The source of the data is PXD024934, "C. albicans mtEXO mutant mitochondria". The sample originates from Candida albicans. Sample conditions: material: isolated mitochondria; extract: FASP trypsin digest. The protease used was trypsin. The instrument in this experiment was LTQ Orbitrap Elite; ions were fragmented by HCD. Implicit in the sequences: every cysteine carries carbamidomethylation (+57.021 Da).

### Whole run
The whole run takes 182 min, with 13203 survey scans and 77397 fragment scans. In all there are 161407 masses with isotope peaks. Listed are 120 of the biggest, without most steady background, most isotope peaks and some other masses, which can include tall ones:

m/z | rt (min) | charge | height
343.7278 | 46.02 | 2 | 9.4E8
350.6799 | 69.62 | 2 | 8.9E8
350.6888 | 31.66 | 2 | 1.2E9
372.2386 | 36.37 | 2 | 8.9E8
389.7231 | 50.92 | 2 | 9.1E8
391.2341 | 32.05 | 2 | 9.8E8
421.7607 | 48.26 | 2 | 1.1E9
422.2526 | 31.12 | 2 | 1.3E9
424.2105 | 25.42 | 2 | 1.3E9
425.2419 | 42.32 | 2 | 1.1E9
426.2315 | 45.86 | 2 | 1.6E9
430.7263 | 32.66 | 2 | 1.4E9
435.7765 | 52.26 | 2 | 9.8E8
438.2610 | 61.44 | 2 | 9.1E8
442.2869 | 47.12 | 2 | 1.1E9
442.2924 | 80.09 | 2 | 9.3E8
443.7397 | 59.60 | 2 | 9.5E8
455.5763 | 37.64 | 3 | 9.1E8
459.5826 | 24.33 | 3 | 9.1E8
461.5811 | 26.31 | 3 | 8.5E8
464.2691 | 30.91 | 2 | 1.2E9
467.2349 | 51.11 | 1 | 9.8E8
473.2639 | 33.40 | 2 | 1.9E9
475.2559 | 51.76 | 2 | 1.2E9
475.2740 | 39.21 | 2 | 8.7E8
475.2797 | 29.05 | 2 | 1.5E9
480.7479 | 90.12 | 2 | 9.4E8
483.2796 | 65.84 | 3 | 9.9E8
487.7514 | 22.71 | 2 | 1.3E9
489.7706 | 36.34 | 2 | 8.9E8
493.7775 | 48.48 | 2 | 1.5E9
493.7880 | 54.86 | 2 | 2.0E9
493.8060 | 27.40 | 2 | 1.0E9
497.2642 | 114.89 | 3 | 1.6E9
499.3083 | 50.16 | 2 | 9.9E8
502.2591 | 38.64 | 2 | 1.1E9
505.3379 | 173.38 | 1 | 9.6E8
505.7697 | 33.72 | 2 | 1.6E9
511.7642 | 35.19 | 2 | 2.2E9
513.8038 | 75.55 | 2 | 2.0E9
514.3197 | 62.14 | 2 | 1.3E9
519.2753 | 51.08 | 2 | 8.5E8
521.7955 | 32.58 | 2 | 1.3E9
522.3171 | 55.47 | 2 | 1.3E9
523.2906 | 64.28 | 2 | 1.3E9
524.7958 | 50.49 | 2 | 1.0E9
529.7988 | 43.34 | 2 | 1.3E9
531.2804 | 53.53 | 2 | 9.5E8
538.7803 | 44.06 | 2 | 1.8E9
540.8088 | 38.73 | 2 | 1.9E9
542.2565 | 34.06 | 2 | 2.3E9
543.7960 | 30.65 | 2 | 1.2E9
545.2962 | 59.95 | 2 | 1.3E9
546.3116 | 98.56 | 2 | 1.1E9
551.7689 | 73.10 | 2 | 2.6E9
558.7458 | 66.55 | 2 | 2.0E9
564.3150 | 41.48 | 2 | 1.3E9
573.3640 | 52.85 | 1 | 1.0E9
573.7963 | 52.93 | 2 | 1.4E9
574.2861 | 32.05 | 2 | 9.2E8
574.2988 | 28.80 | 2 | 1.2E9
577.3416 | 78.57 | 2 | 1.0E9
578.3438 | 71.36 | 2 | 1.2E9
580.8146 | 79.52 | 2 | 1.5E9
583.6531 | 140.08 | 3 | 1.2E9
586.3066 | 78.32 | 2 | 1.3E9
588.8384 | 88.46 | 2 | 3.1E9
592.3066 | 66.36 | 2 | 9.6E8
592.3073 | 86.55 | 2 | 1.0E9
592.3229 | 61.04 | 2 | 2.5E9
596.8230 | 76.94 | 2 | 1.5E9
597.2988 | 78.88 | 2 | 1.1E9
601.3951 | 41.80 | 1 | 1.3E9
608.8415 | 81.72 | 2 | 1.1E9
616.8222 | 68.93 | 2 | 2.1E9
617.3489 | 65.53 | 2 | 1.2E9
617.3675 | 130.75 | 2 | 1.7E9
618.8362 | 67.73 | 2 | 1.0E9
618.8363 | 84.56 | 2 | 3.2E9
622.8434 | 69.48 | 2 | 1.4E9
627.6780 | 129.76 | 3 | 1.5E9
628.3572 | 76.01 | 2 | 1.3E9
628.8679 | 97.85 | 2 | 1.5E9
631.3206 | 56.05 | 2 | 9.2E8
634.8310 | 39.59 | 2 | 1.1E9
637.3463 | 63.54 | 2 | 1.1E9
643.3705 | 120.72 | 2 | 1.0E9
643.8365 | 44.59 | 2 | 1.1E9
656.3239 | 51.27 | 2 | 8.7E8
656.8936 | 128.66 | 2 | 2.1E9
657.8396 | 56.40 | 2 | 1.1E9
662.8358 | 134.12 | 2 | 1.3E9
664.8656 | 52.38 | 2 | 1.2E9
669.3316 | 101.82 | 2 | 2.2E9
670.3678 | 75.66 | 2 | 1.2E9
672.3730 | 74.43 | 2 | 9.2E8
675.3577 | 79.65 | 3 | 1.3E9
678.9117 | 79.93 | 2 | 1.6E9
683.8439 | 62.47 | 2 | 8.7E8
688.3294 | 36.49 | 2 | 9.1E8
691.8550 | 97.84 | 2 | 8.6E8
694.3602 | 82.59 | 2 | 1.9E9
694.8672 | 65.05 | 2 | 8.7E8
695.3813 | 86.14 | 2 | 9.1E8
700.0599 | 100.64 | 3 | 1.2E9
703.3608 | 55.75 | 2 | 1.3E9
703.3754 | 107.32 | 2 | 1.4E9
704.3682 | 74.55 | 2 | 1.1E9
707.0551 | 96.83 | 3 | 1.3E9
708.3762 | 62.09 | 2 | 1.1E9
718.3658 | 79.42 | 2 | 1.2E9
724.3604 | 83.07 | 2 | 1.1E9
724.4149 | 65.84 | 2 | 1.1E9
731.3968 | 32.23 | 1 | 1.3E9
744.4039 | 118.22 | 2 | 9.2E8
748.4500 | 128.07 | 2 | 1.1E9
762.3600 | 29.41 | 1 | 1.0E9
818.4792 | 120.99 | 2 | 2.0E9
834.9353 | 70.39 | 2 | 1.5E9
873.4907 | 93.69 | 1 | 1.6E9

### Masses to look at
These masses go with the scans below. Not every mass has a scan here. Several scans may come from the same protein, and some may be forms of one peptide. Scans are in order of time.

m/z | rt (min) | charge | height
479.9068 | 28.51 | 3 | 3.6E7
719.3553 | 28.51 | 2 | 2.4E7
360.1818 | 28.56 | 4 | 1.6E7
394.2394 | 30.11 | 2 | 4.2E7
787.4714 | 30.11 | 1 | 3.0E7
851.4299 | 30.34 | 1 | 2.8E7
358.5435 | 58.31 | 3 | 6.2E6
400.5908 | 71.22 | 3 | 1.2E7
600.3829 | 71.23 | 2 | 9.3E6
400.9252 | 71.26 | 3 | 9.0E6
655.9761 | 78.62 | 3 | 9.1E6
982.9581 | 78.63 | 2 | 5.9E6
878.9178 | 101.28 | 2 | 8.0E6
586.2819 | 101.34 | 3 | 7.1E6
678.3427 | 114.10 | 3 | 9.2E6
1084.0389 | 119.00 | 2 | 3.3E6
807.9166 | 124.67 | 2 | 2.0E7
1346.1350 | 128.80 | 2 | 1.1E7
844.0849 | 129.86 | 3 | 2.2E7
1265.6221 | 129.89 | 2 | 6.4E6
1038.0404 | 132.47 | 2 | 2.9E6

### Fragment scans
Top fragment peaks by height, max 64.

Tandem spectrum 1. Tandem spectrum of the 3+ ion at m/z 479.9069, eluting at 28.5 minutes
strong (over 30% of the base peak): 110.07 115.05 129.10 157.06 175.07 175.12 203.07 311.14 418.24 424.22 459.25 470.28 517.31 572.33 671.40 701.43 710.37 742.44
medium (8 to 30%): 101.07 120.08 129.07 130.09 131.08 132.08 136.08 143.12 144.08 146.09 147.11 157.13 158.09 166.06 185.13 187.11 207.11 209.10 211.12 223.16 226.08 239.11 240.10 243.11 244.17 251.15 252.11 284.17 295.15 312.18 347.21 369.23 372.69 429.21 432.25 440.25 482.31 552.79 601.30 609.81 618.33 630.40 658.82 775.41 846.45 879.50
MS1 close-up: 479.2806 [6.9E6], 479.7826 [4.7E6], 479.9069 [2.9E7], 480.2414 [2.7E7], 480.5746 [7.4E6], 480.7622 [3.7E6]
Candidates: {"SDNQNHAVIFHR": "99%"}
Labelled peaks:
ion	m/z
y1 +R	175.12
y2 +H	312.18
y3 +F	459.25
y4 +I	572.33
y5 +V	671.40
y6 +A	742.44
y7 +H	879.50
y7²⁺	440.25
y10²⁺ +NQN	618.33
b2 +SD	203.07
y1-NH3	158.09
y2-NH3	295.15
y9-NH3²⁺	552.79
y10-NH3²⁺	609.81
a2	175.07
int HA	209.10
int NQ	243.11
int NH	252.11
imm. Q	101.07
imm. H	110.07
imm. F	120.08

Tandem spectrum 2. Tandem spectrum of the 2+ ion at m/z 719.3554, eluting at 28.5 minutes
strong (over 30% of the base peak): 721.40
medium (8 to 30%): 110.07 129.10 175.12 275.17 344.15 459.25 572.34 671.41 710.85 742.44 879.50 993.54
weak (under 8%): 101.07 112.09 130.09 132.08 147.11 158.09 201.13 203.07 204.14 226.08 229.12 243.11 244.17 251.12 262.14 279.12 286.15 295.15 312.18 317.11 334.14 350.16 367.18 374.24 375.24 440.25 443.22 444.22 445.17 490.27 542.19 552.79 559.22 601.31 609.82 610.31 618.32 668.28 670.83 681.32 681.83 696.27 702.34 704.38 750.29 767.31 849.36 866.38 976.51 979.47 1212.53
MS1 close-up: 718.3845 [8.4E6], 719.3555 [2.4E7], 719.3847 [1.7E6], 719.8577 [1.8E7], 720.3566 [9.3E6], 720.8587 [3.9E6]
Same neutral mass as scan 1, in a different charge state and at about the same time. The peaks in common include scan 1's y2, y3, y4, y5, y6, y7, y7²⁺ and y10²⁺.
Candidates: {"SDNQNHAVIFHR": "99%"}
Labelled peaks:
ion	m/z
y1 +R	175.12
y2 +H	312.18
y3 +F	459.25
y4 +I	572.34
y5 +V	671.41
y6 +A	742.44
y7 +H	879.50
y7²⁺	440.25
y8 +N	993.54
y10²⁺ +NQ	618.32
b2 +SD	203.07
b3 +N	317.11
b4 +Q	445.17
b5 +N	559.22
b6 +H	696.27
b7 +A	767.31
b8 +V	866.38
b9 +I	979.47
y1-NH3	158.09
y2-NH3	295.15
y8-NH3	976.51
y9-NH3²⁺	552.79
y10-NH3²⁺	609.82
b5-NH3	542.19
b7-NH3	750.29
b8-NH3	849.36
a6	668.28
parent-NH3²⁺	710.85
int NQ	243.11
imm. Q	101.07
imm. H	110.07
imm. R-NH3	112.09

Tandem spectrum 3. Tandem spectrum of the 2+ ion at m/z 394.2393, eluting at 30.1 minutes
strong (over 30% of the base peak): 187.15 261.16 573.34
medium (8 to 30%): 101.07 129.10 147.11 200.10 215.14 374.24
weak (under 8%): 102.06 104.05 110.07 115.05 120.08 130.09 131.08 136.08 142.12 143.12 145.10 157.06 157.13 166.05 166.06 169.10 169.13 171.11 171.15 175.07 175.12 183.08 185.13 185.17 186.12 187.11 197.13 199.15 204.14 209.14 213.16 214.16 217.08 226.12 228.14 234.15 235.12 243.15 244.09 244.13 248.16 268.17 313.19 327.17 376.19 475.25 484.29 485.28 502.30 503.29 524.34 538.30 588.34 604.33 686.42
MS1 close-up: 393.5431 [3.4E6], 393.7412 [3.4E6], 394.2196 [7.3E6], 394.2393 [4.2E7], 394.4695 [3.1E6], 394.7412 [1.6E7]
Candidates: {"TLAQIGGK": "99%"}
Labelled peaks:
ion	m/z
y1 +K	147.11
y2 +G	204.14
y3 +G	261.16
y4 +I	374.24
y5 +Q	502.30
y6 +A	573.34
y7 +L	686.42
b2 +TL	215.14
y1-H2O	129.10
y1-NH3	130.09
y2-H2O	186.12
y2-NH3	187.11
y3-H2O	243.15
y3-NH3	244.13
y5-NH3	485.28
b2-H2O	197.13
b3-H2O	268.17
a2	187.15
int GG	115.05
int IG-CO	143.12
int LA-CO	157.13
int IG	171.11
int LA	185.13
int AQ	200.10
int IGG	228.14
int LAQ	313.19
imm. Q	101.07

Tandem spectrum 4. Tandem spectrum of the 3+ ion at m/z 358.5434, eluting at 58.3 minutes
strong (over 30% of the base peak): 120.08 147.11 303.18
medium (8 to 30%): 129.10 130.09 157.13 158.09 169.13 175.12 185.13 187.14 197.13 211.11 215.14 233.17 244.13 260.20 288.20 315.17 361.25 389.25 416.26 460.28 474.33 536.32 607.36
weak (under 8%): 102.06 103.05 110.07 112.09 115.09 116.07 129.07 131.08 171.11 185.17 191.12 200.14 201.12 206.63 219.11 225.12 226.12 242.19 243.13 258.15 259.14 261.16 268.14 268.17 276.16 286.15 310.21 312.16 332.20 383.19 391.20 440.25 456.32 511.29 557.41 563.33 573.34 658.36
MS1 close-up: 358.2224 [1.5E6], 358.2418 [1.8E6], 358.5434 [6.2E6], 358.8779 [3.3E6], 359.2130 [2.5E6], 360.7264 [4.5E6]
Candidates: {"KDPVAFLGAR": "99%"}
Labelled peaks:
ion	m/z
y1 +R	175.12
y3 +GA	303.18
y4 +L	416.26
y5 +F	563.33
b2 +KD	244.13
b4 +PV	440.25
b5 +A	511.29
b6 +F	658.36
y1-NH3	158.09
y3-NH3	286.15
b2-H2O	226.12
int PVA	268.17
int DPV	312.16
int AFL	332.20
int DPVA	383.19
imm. R-NH3	112.09
imm. F	120.08

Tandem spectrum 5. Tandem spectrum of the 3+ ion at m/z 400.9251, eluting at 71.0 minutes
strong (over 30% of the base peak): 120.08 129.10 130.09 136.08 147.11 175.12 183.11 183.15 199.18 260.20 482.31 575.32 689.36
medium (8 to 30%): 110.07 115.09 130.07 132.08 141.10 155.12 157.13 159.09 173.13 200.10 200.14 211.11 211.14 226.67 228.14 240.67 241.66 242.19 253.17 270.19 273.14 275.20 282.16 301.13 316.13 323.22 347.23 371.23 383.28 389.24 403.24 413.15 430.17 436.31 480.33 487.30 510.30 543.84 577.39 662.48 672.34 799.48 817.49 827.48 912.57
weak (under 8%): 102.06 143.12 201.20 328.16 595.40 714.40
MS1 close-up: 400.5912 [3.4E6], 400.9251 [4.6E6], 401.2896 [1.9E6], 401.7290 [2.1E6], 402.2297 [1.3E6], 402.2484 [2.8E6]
Candidates: {"LIRPPIYSLK as its M+1 isotope": "99%"}
Labelled peaks:
ion	m/z
y1 +K	147.11
y2 +L	260.20
y3 +S	347.23
y4 +Y	510.30
y7 +PPI	817.49
y8²⁺ +R	487.30
y9²⁺ +I	543.84
b3 +LIR	383.28
b4 +P	480.33
b4²⁺	240.67
b5 +P	577.39
y1-H2O	129.10
y1-NH3	130.09
y2-H2O	242.19
a2	199.18
imm. Y	136.08

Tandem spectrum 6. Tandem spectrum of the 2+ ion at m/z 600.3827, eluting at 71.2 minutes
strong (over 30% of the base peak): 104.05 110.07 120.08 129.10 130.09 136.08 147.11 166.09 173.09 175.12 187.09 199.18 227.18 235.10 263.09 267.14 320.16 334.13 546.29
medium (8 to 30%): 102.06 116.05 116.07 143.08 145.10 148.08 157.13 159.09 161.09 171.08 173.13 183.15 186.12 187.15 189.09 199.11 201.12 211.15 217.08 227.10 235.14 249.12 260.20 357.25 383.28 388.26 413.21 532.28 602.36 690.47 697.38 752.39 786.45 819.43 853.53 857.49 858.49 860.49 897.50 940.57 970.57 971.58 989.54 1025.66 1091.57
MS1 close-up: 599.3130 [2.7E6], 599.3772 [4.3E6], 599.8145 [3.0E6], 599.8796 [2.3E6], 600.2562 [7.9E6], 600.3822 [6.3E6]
Candidates: {"LIRPPIYSLK": "99%"}
Labelled peaks:
ion	m/z
y1 +K	147.11
y2 +L	260.20
b2 +LI	227.18
b3 +R	383.28
b6 +PPI	690.47
b7 +Y	853.53
b8 +S	940.57
y1-H2O	129.10
y1-NH3	130.09
a2	199.18
imm. Y	136.08

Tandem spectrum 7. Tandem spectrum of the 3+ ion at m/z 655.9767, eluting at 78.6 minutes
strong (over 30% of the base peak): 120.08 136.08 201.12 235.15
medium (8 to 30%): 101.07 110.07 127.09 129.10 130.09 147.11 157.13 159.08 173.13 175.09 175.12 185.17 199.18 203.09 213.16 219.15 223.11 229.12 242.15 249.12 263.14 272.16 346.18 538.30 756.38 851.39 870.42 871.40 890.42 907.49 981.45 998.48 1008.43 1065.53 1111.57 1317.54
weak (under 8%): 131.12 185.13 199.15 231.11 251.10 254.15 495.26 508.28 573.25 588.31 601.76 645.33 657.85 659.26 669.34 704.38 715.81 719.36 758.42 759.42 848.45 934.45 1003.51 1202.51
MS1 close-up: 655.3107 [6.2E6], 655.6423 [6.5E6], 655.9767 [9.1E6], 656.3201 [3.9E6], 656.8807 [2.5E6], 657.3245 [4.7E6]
Candidates: {"VYSALIDGHCEMLENGR as its M+2 isotope": "99%"}
Labelled peaks:
ion	m/z
y1 +R	175.12
y3 +NG	346.18
y5 +LE	588.31
y6 +M	719.36
y8 +CE	1008.43
y9²⁺ +H	573.25
y10 +G	1202.51
y10²⁺	601.76
y11 +D	1317.54
y12²⁺ +I	715.81
y15²⁺ +SAL	851.39
b2 +VY	263.14
a2	235.15
int SAL-H2O	254.15
int SAL	272.16
imm. H	110.07
imm. Y	136.08

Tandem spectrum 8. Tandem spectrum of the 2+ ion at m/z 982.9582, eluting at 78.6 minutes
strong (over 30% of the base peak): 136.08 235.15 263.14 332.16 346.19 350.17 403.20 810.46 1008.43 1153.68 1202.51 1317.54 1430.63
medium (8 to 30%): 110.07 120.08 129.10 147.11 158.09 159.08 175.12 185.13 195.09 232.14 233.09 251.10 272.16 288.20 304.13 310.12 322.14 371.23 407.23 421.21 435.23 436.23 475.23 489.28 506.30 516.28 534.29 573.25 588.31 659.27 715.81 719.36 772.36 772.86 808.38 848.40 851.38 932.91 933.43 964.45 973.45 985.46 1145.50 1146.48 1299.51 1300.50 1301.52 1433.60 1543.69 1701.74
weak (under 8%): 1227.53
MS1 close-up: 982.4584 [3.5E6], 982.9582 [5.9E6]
Candidates: {"VYSALIDGHCEMLENGR as its M+1 isotope": "99%"}
Labelled peaks:
ion	m/z
y1 +R	175.12
y2 +G	232.14
y3 +N	346.19
y4 +E	475.23
y5 +L	588.31
y6 +M	719.36
y7 +E	848.40
y8 +C	1008.43
y9 +H	1145.50
y9²⁺	573.25
y10 +G	1202.51
y11 +D	1317.54
y11²⁺	659.27
y12 +I	1430.63
y12²⁺	715.81
y13 +L	1543.69
y13²⁺	772.36
y15²⁺ +SA	851.38
y16²⁺ +Y	932.91
b2 +VY	263.14
b3 +S	350.17
b4 +A	421.21
b5 +L	534.29
y1-NH3	158.09
y11-NH3	1300.50
b3-H2O	332.16
b4-H2O	403.20
b5-H2O	516.28
a2	235.15
a5	506.30
parent-H2O²⁺	973.45
int SA	159.08
int AL	185.13
int GH	195.09
int YS-H2O	233.09
int YS	251.10
int SAL	272.16
int YSA-H2O	304.13
int DGH	310.12
int YSA	322.14
imm. H	110.07
imm. Y	136.08
y13²⁺ 13C	772.86

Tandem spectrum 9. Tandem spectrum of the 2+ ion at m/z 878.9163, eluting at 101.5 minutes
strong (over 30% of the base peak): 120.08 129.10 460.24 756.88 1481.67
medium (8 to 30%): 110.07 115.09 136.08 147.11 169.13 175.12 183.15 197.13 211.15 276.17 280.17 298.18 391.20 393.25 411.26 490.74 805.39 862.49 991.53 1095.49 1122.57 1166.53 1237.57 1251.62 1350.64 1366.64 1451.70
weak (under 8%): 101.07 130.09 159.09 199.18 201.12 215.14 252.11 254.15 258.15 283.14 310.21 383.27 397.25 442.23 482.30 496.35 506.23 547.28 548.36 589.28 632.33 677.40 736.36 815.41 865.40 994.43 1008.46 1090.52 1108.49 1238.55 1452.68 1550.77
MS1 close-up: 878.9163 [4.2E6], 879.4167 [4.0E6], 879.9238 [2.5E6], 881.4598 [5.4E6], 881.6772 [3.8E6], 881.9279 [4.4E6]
Candidates: {"FKDDEMENAEFLLR": "99%"}
Labelled peaks:
ion	m/z
y1 +R	175.12
y4 +FLL	548.36
y5 +E	677.40
y7 +NA	862.49
y8 +E	991.53
y9 +M	1122.57
y10 +E	1251.62
y11 +D	1366.64
y12 +D	1481.67
y13²⁺ +K	805.39
b2 +FK	276.17
b3 +D	391.20
b4 +D	506.23
imm. F	120.08

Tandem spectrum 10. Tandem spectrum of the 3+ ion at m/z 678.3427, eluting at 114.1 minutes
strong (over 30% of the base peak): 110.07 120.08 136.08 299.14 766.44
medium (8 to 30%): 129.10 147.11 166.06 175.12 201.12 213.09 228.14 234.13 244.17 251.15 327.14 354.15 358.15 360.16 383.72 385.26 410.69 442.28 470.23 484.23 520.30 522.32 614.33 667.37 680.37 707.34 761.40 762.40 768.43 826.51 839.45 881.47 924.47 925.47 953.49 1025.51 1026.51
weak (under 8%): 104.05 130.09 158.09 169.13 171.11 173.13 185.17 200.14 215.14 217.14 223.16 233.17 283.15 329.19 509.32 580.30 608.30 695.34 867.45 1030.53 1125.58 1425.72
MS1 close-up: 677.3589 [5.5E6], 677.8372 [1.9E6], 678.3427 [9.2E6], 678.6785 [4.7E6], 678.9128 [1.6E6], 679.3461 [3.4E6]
Candidates: {"LHYGHPDFLNATFMLTR": "99%"}
Labelled peaks:
ion	m/z
y1 +R	175.12
y4 +MLT	520.30
y5 +F	667.37
y7 +AT	839.45
y8 +N	953.49
y12	1425.72
b2 +LH	251.15
b5 +YGH	608.30
b7²⁺ +PD	410.69
b8²⁺ +F	484.23
y1-NH3	158.09
a2	223.16
a5	580.30
int HYG	358.15
int PDF	360.16
imm. M	104.05
imm. H	110.07
imm. F	120.08
imm. Y	136.08
Likely interfering peptide: YYFDPFHPLR/2 at m/z 677.84, with b2 327.14, y3 385.26, y4 522.32, y6 766.44, y7 881.47

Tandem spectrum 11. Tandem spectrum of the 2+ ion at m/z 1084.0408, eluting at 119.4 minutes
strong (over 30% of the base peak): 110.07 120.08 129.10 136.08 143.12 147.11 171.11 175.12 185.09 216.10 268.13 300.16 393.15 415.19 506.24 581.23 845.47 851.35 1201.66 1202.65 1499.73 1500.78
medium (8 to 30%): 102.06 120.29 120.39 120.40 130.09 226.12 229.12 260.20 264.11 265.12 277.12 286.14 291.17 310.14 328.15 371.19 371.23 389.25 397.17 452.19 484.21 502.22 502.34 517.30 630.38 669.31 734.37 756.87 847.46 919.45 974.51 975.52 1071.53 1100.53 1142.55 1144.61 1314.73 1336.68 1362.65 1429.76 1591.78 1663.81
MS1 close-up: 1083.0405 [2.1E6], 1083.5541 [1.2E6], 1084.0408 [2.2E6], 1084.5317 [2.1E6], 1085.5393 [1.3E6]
Candidates: {"SPTESYADIGGLESQIQEIK as its M+2 isotope": "99%"}
Labelled peaks:
ion	m/z
y1 +K	147.11
y2 +I	260.20
y3 +E	389.25
y4 +Q	517.30
y5 +I	630.38
y7 +SQ	845.47
y8 +E	974.51
y10 +GL	1144.61
y11 +G	1201.66
y12 +I	1314.73
y13 +D	1429.76
y14 +A	1500.78
b2 +SP	185.09
b3 +T	286.14
b4 +E	415.19
b5 +S	502.22
b8 +YAD	851.35
y1-H2O	129.10
y1-NH3	130.09
y3-H2O	371.23
b3-H2O	268.13
b4-H2O	397.17
b5-H2O	484.21
int ADI	300.16
int PTE-H2O	310.14
int PTE	328.15
int IQE	371.19
imm. E	102.06
imm. Y	136.08
y8 13C	975.52

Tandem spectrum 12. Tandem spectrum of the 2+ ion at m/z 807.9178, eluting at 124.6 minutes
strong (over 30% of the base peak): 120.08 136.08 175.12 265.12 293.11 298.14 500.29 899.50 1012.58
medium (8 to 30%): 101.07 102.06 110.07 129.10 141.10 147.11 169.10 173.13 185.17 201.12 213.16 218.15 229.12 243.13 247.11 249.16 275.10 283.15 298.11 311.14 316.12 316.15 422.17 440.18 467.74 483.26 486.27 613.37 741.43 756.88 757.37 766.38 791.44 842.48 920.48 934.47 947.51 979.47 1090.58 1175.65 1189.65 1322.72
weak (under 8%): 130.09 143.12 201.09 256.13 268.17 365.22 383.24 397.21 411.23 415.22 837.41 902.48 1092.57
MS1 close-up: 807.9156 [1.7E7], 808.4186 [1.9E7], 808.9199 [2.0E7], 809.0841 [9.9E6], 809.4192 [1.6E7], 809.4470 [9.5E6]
Candidates: {"EYFYLGTQLPLDR": "99%"}
Labelled peaks:
ion	m/z
y1 +R	175.12
y4 +PLD	500.29
y5 +L	613.37
y6 +Q	741.43
y7 +T	842.48
y8 +G	899.50
y9 +L	1012.58
y10 +Y	1175.65
y11 +F	1322.72
b2 +EY	293.11
b3 +F	440.18
y4-NH3	483.26
b2-H2O	275.10
b3-H2O	422.17
a1	102.06
a2	265.12
int LD-CO	201.12
int LD	229.12
int YF-CO	283.15
int YF	311.14
imm. Q	101.07
imm. F	120.08
imm. Y	136.08

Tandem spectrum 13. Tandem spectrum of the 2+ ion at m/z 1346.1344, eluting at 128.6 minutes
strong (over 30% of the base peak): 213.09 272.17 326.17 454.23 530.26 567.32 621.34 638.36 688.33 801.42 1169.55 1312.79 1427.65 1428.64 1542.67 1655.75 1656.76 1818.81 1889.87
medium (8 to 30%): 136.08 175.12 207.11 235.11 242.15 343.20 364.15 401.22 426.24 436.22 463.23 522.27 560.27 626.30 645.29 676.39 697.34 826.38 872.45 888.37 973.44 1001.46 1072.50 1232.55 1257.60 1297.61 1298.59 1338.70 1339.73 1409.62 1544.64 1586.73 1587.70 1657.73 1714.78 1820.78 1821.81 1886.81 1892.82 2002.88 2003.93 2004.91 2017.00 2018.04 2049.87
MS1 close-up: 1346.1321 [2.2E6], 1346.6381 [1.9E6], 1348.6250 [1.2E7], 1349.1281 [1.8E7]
Candidates: {"AYPDLQIAYLDEEPALNEDEEPR as its M+1 isotope": "99%"}
Labelled peaks:
ion	m/z
y1 +R	175.12
y2 +P	272.17
y3 +E	401.22
y4 +E	530.26
y5 +D	645.29
y7 +NE	888.37
y8 +L	1001.46
y9 +A	1072.50
y10 +P	1169.55
y11 +E	1298.59
y12 +E	1427.65
y13 +D	1542.67
y14 +L	1655.75
y15 +Y	1818.81
y16 +A	1889.87
b2 +AY	235.11
b5 +PDL	560.27
b6 +Q	688.33
b7 +I	801.42
b8 +A	872.45
y12-H2O	1409.62
a2	207.11
int PD	213.09
int LQ	242.15
int PDL	326.17
int PDLQ	454.23
int PDLQI	567.32
int PDLQIA	638.36
imm. Y	136.08
y14 13C	1656.76

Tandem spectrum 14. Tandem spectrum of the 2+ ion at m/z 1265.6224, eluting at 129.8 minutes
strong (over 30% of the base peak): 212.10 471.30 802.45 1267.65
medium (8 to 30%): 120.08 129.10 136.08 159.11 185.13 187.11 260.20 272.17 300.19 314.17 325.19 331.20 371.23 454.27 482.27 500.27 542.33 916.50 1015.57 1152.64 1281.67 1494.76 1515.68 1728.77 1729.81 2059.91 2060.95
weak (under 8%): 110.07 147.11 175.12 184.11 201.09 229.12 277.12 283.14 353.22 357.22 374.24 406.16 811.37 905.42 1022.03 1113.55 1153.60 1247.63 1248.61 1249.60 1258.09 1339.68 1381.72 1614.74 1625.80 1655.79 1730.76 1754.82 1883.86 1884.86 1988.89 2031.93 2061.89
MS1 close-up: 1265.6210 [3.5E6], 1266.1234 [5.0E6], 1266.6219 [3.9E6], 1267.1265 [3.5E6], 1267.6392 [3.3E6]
Candidates: {"SVLAEFEEMNVEHVNPYAPNLK": "99%"}
Labelled peaks:
ion	m/z
y1 +K	147.11
y2 +L	260.20
y3 +N	374.24
y4 +P	471.30
y5 +A	542.33
y7 +PY	802.45
y8 +N	916.50
y9 +V	1015.57
y10 +H	1152.64
y11 +E	1281.67
y13 +NV	1494.76
y14 +M	1625.80
y16 +EE	1883.86
b2 +SV	187.11
b3 +L	300.19
b4 +A	371.23
b5 +E	500.27
b8 +FEE	905.42
b11 +MNV	1249.60
b13 +EH	1515.68
b14 +V	1614.74
b15 +N	1728.77
b17 +PY	1988.89
b18 +A	2059.91
y1-H2O	129.10
y3-NH3	357.22
y4-NH3	454.27
b4-H2O	353.22
b5-H2O	482.27
a2	159.11
int NP-CO	184.11
int LA	185.13
int AE	201.09
int NP	212.10
int VE	229.12
int EF	277.12
int APN	283.14
int LAE	314.17
int PNL	325.19
int EFE	406.16
imm. H	110.07
imm. F	120.08
imm. Y	136.08
y16 13C	1884.86

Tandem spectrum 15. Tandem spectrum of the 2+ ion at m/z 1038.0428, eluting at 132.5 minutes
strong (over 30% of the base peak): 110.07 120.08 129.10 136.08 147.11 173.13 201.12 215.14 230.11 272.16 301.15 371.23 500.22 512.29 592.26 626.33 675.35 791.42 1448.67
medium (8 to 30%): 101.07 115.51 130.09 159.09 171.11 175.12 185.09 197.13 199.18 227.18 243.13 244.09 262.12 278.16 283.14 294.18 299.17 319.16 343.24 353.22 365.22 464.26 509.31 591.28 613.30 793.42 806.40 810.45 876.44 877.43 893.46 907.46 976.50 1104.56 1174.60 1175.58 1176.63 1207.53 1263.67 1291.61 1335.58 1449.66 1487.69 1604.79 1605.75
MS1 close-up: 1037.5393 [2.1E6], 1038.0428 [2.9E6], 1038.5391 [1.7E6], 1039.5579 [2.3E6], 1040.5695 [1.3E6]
Candidates: {"TVAVVGVLQDDADPMVSVMK as its M+1 isotope": "98%"}
Labelled peaks:
ion	m/z
y1 +K	147.11
y2 +M	278.16
y4 +SV	464.26
y7 +PMV	791.42
y11	1207.53
y13 +LQ	1448.67
y15 +GV	1604.79
b2 +TV	201.12
b3 +A	272.16
b4 +V	371.23
y1-H2O	129.10
y1-NH3	130.09
b4-H2O	353.22
b6-H2O	509.31
a2	173.13
a4	343.24
imm. Q	101.07

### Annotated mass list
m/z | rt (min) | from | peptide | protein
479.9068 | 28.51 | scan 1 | SDNQNHAVIFHR | GSC1
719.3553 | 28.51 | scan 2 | SDNQNHAVIFHR | GSC1
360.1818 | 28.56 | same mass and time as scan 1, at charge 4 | SDNQNHAVIFHR | GSC1
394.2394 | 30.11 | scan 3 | TLAQIGGK | GSC1
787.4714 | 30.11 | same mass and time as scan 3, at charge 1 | TLAQIGGK | GSC1
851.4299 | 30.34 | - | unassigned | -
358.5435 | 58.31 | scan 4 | KDPVAFLGAR | GSC1
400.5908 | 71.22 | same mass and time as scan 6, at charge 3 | LIRPPIYSLK | GSC1
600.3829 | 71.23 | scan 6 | LIRPPIYSLK | GSC1
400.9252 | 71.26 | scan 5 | LIRPPIYSLK as its M+1 isotope | GSC1
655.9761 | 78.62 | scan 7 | VYSALIDGHCEMLENGR as its M+2 isotope | GSC1
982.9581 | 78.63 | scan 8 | VYSALIDGHCEMLENGR as its M+1 isotope | GSC1
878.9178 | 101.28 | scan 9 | FKDDEMENAEFLLR | GSC1
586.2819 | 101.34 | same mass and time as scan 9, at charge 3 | FKDDEMENAEFLLR | GSC1
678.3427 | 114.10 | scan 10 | LHYGHPDFLNATFMLTR | GSC1
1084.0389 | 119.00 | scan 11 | SPTESYADIGGLESQIQEIK as its M+2 isotope | RPT2
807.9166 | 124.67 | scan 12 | EYFYLGTQLPLDR | GSC1
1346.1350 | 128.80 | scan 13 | AYPDLQIAYLDEEPALNEDEEPR as its M+1 isotope | GSC1
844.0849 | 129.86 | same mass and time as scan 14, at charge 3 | SVLAEFEEMNVEHVNPYAPNLK | GSC1
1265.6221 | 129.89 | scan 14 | SVLAEFEEMNVEHVNPYAPNLK | GSC1
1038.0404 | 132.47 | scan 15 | TVAVVGVLQDDADPMVSVMK as its M+1 isotope | RPT2

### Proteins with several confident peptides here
- Scans 1, 2, 3, 4, 5, 6, 7, 8, 9, 10, 12, 13 and 14: 10 peptides of 1,3-beta-glucan synthase (GSC1, A0A1D8PCT0). These scans cover residues 1013-1066, 1086-1097, 1120-1141, 1149-1158, 1187-1211, 1278-1290 and 1791-1800 of its 1897 residues.
- Scans 11 and 15: 2 peptides of 26S proteasome regulatory subunit 4 homolog (RPT2, A0A1D8PIV7). These scans cover residues 157-176 and 180-199 of its 441 residues.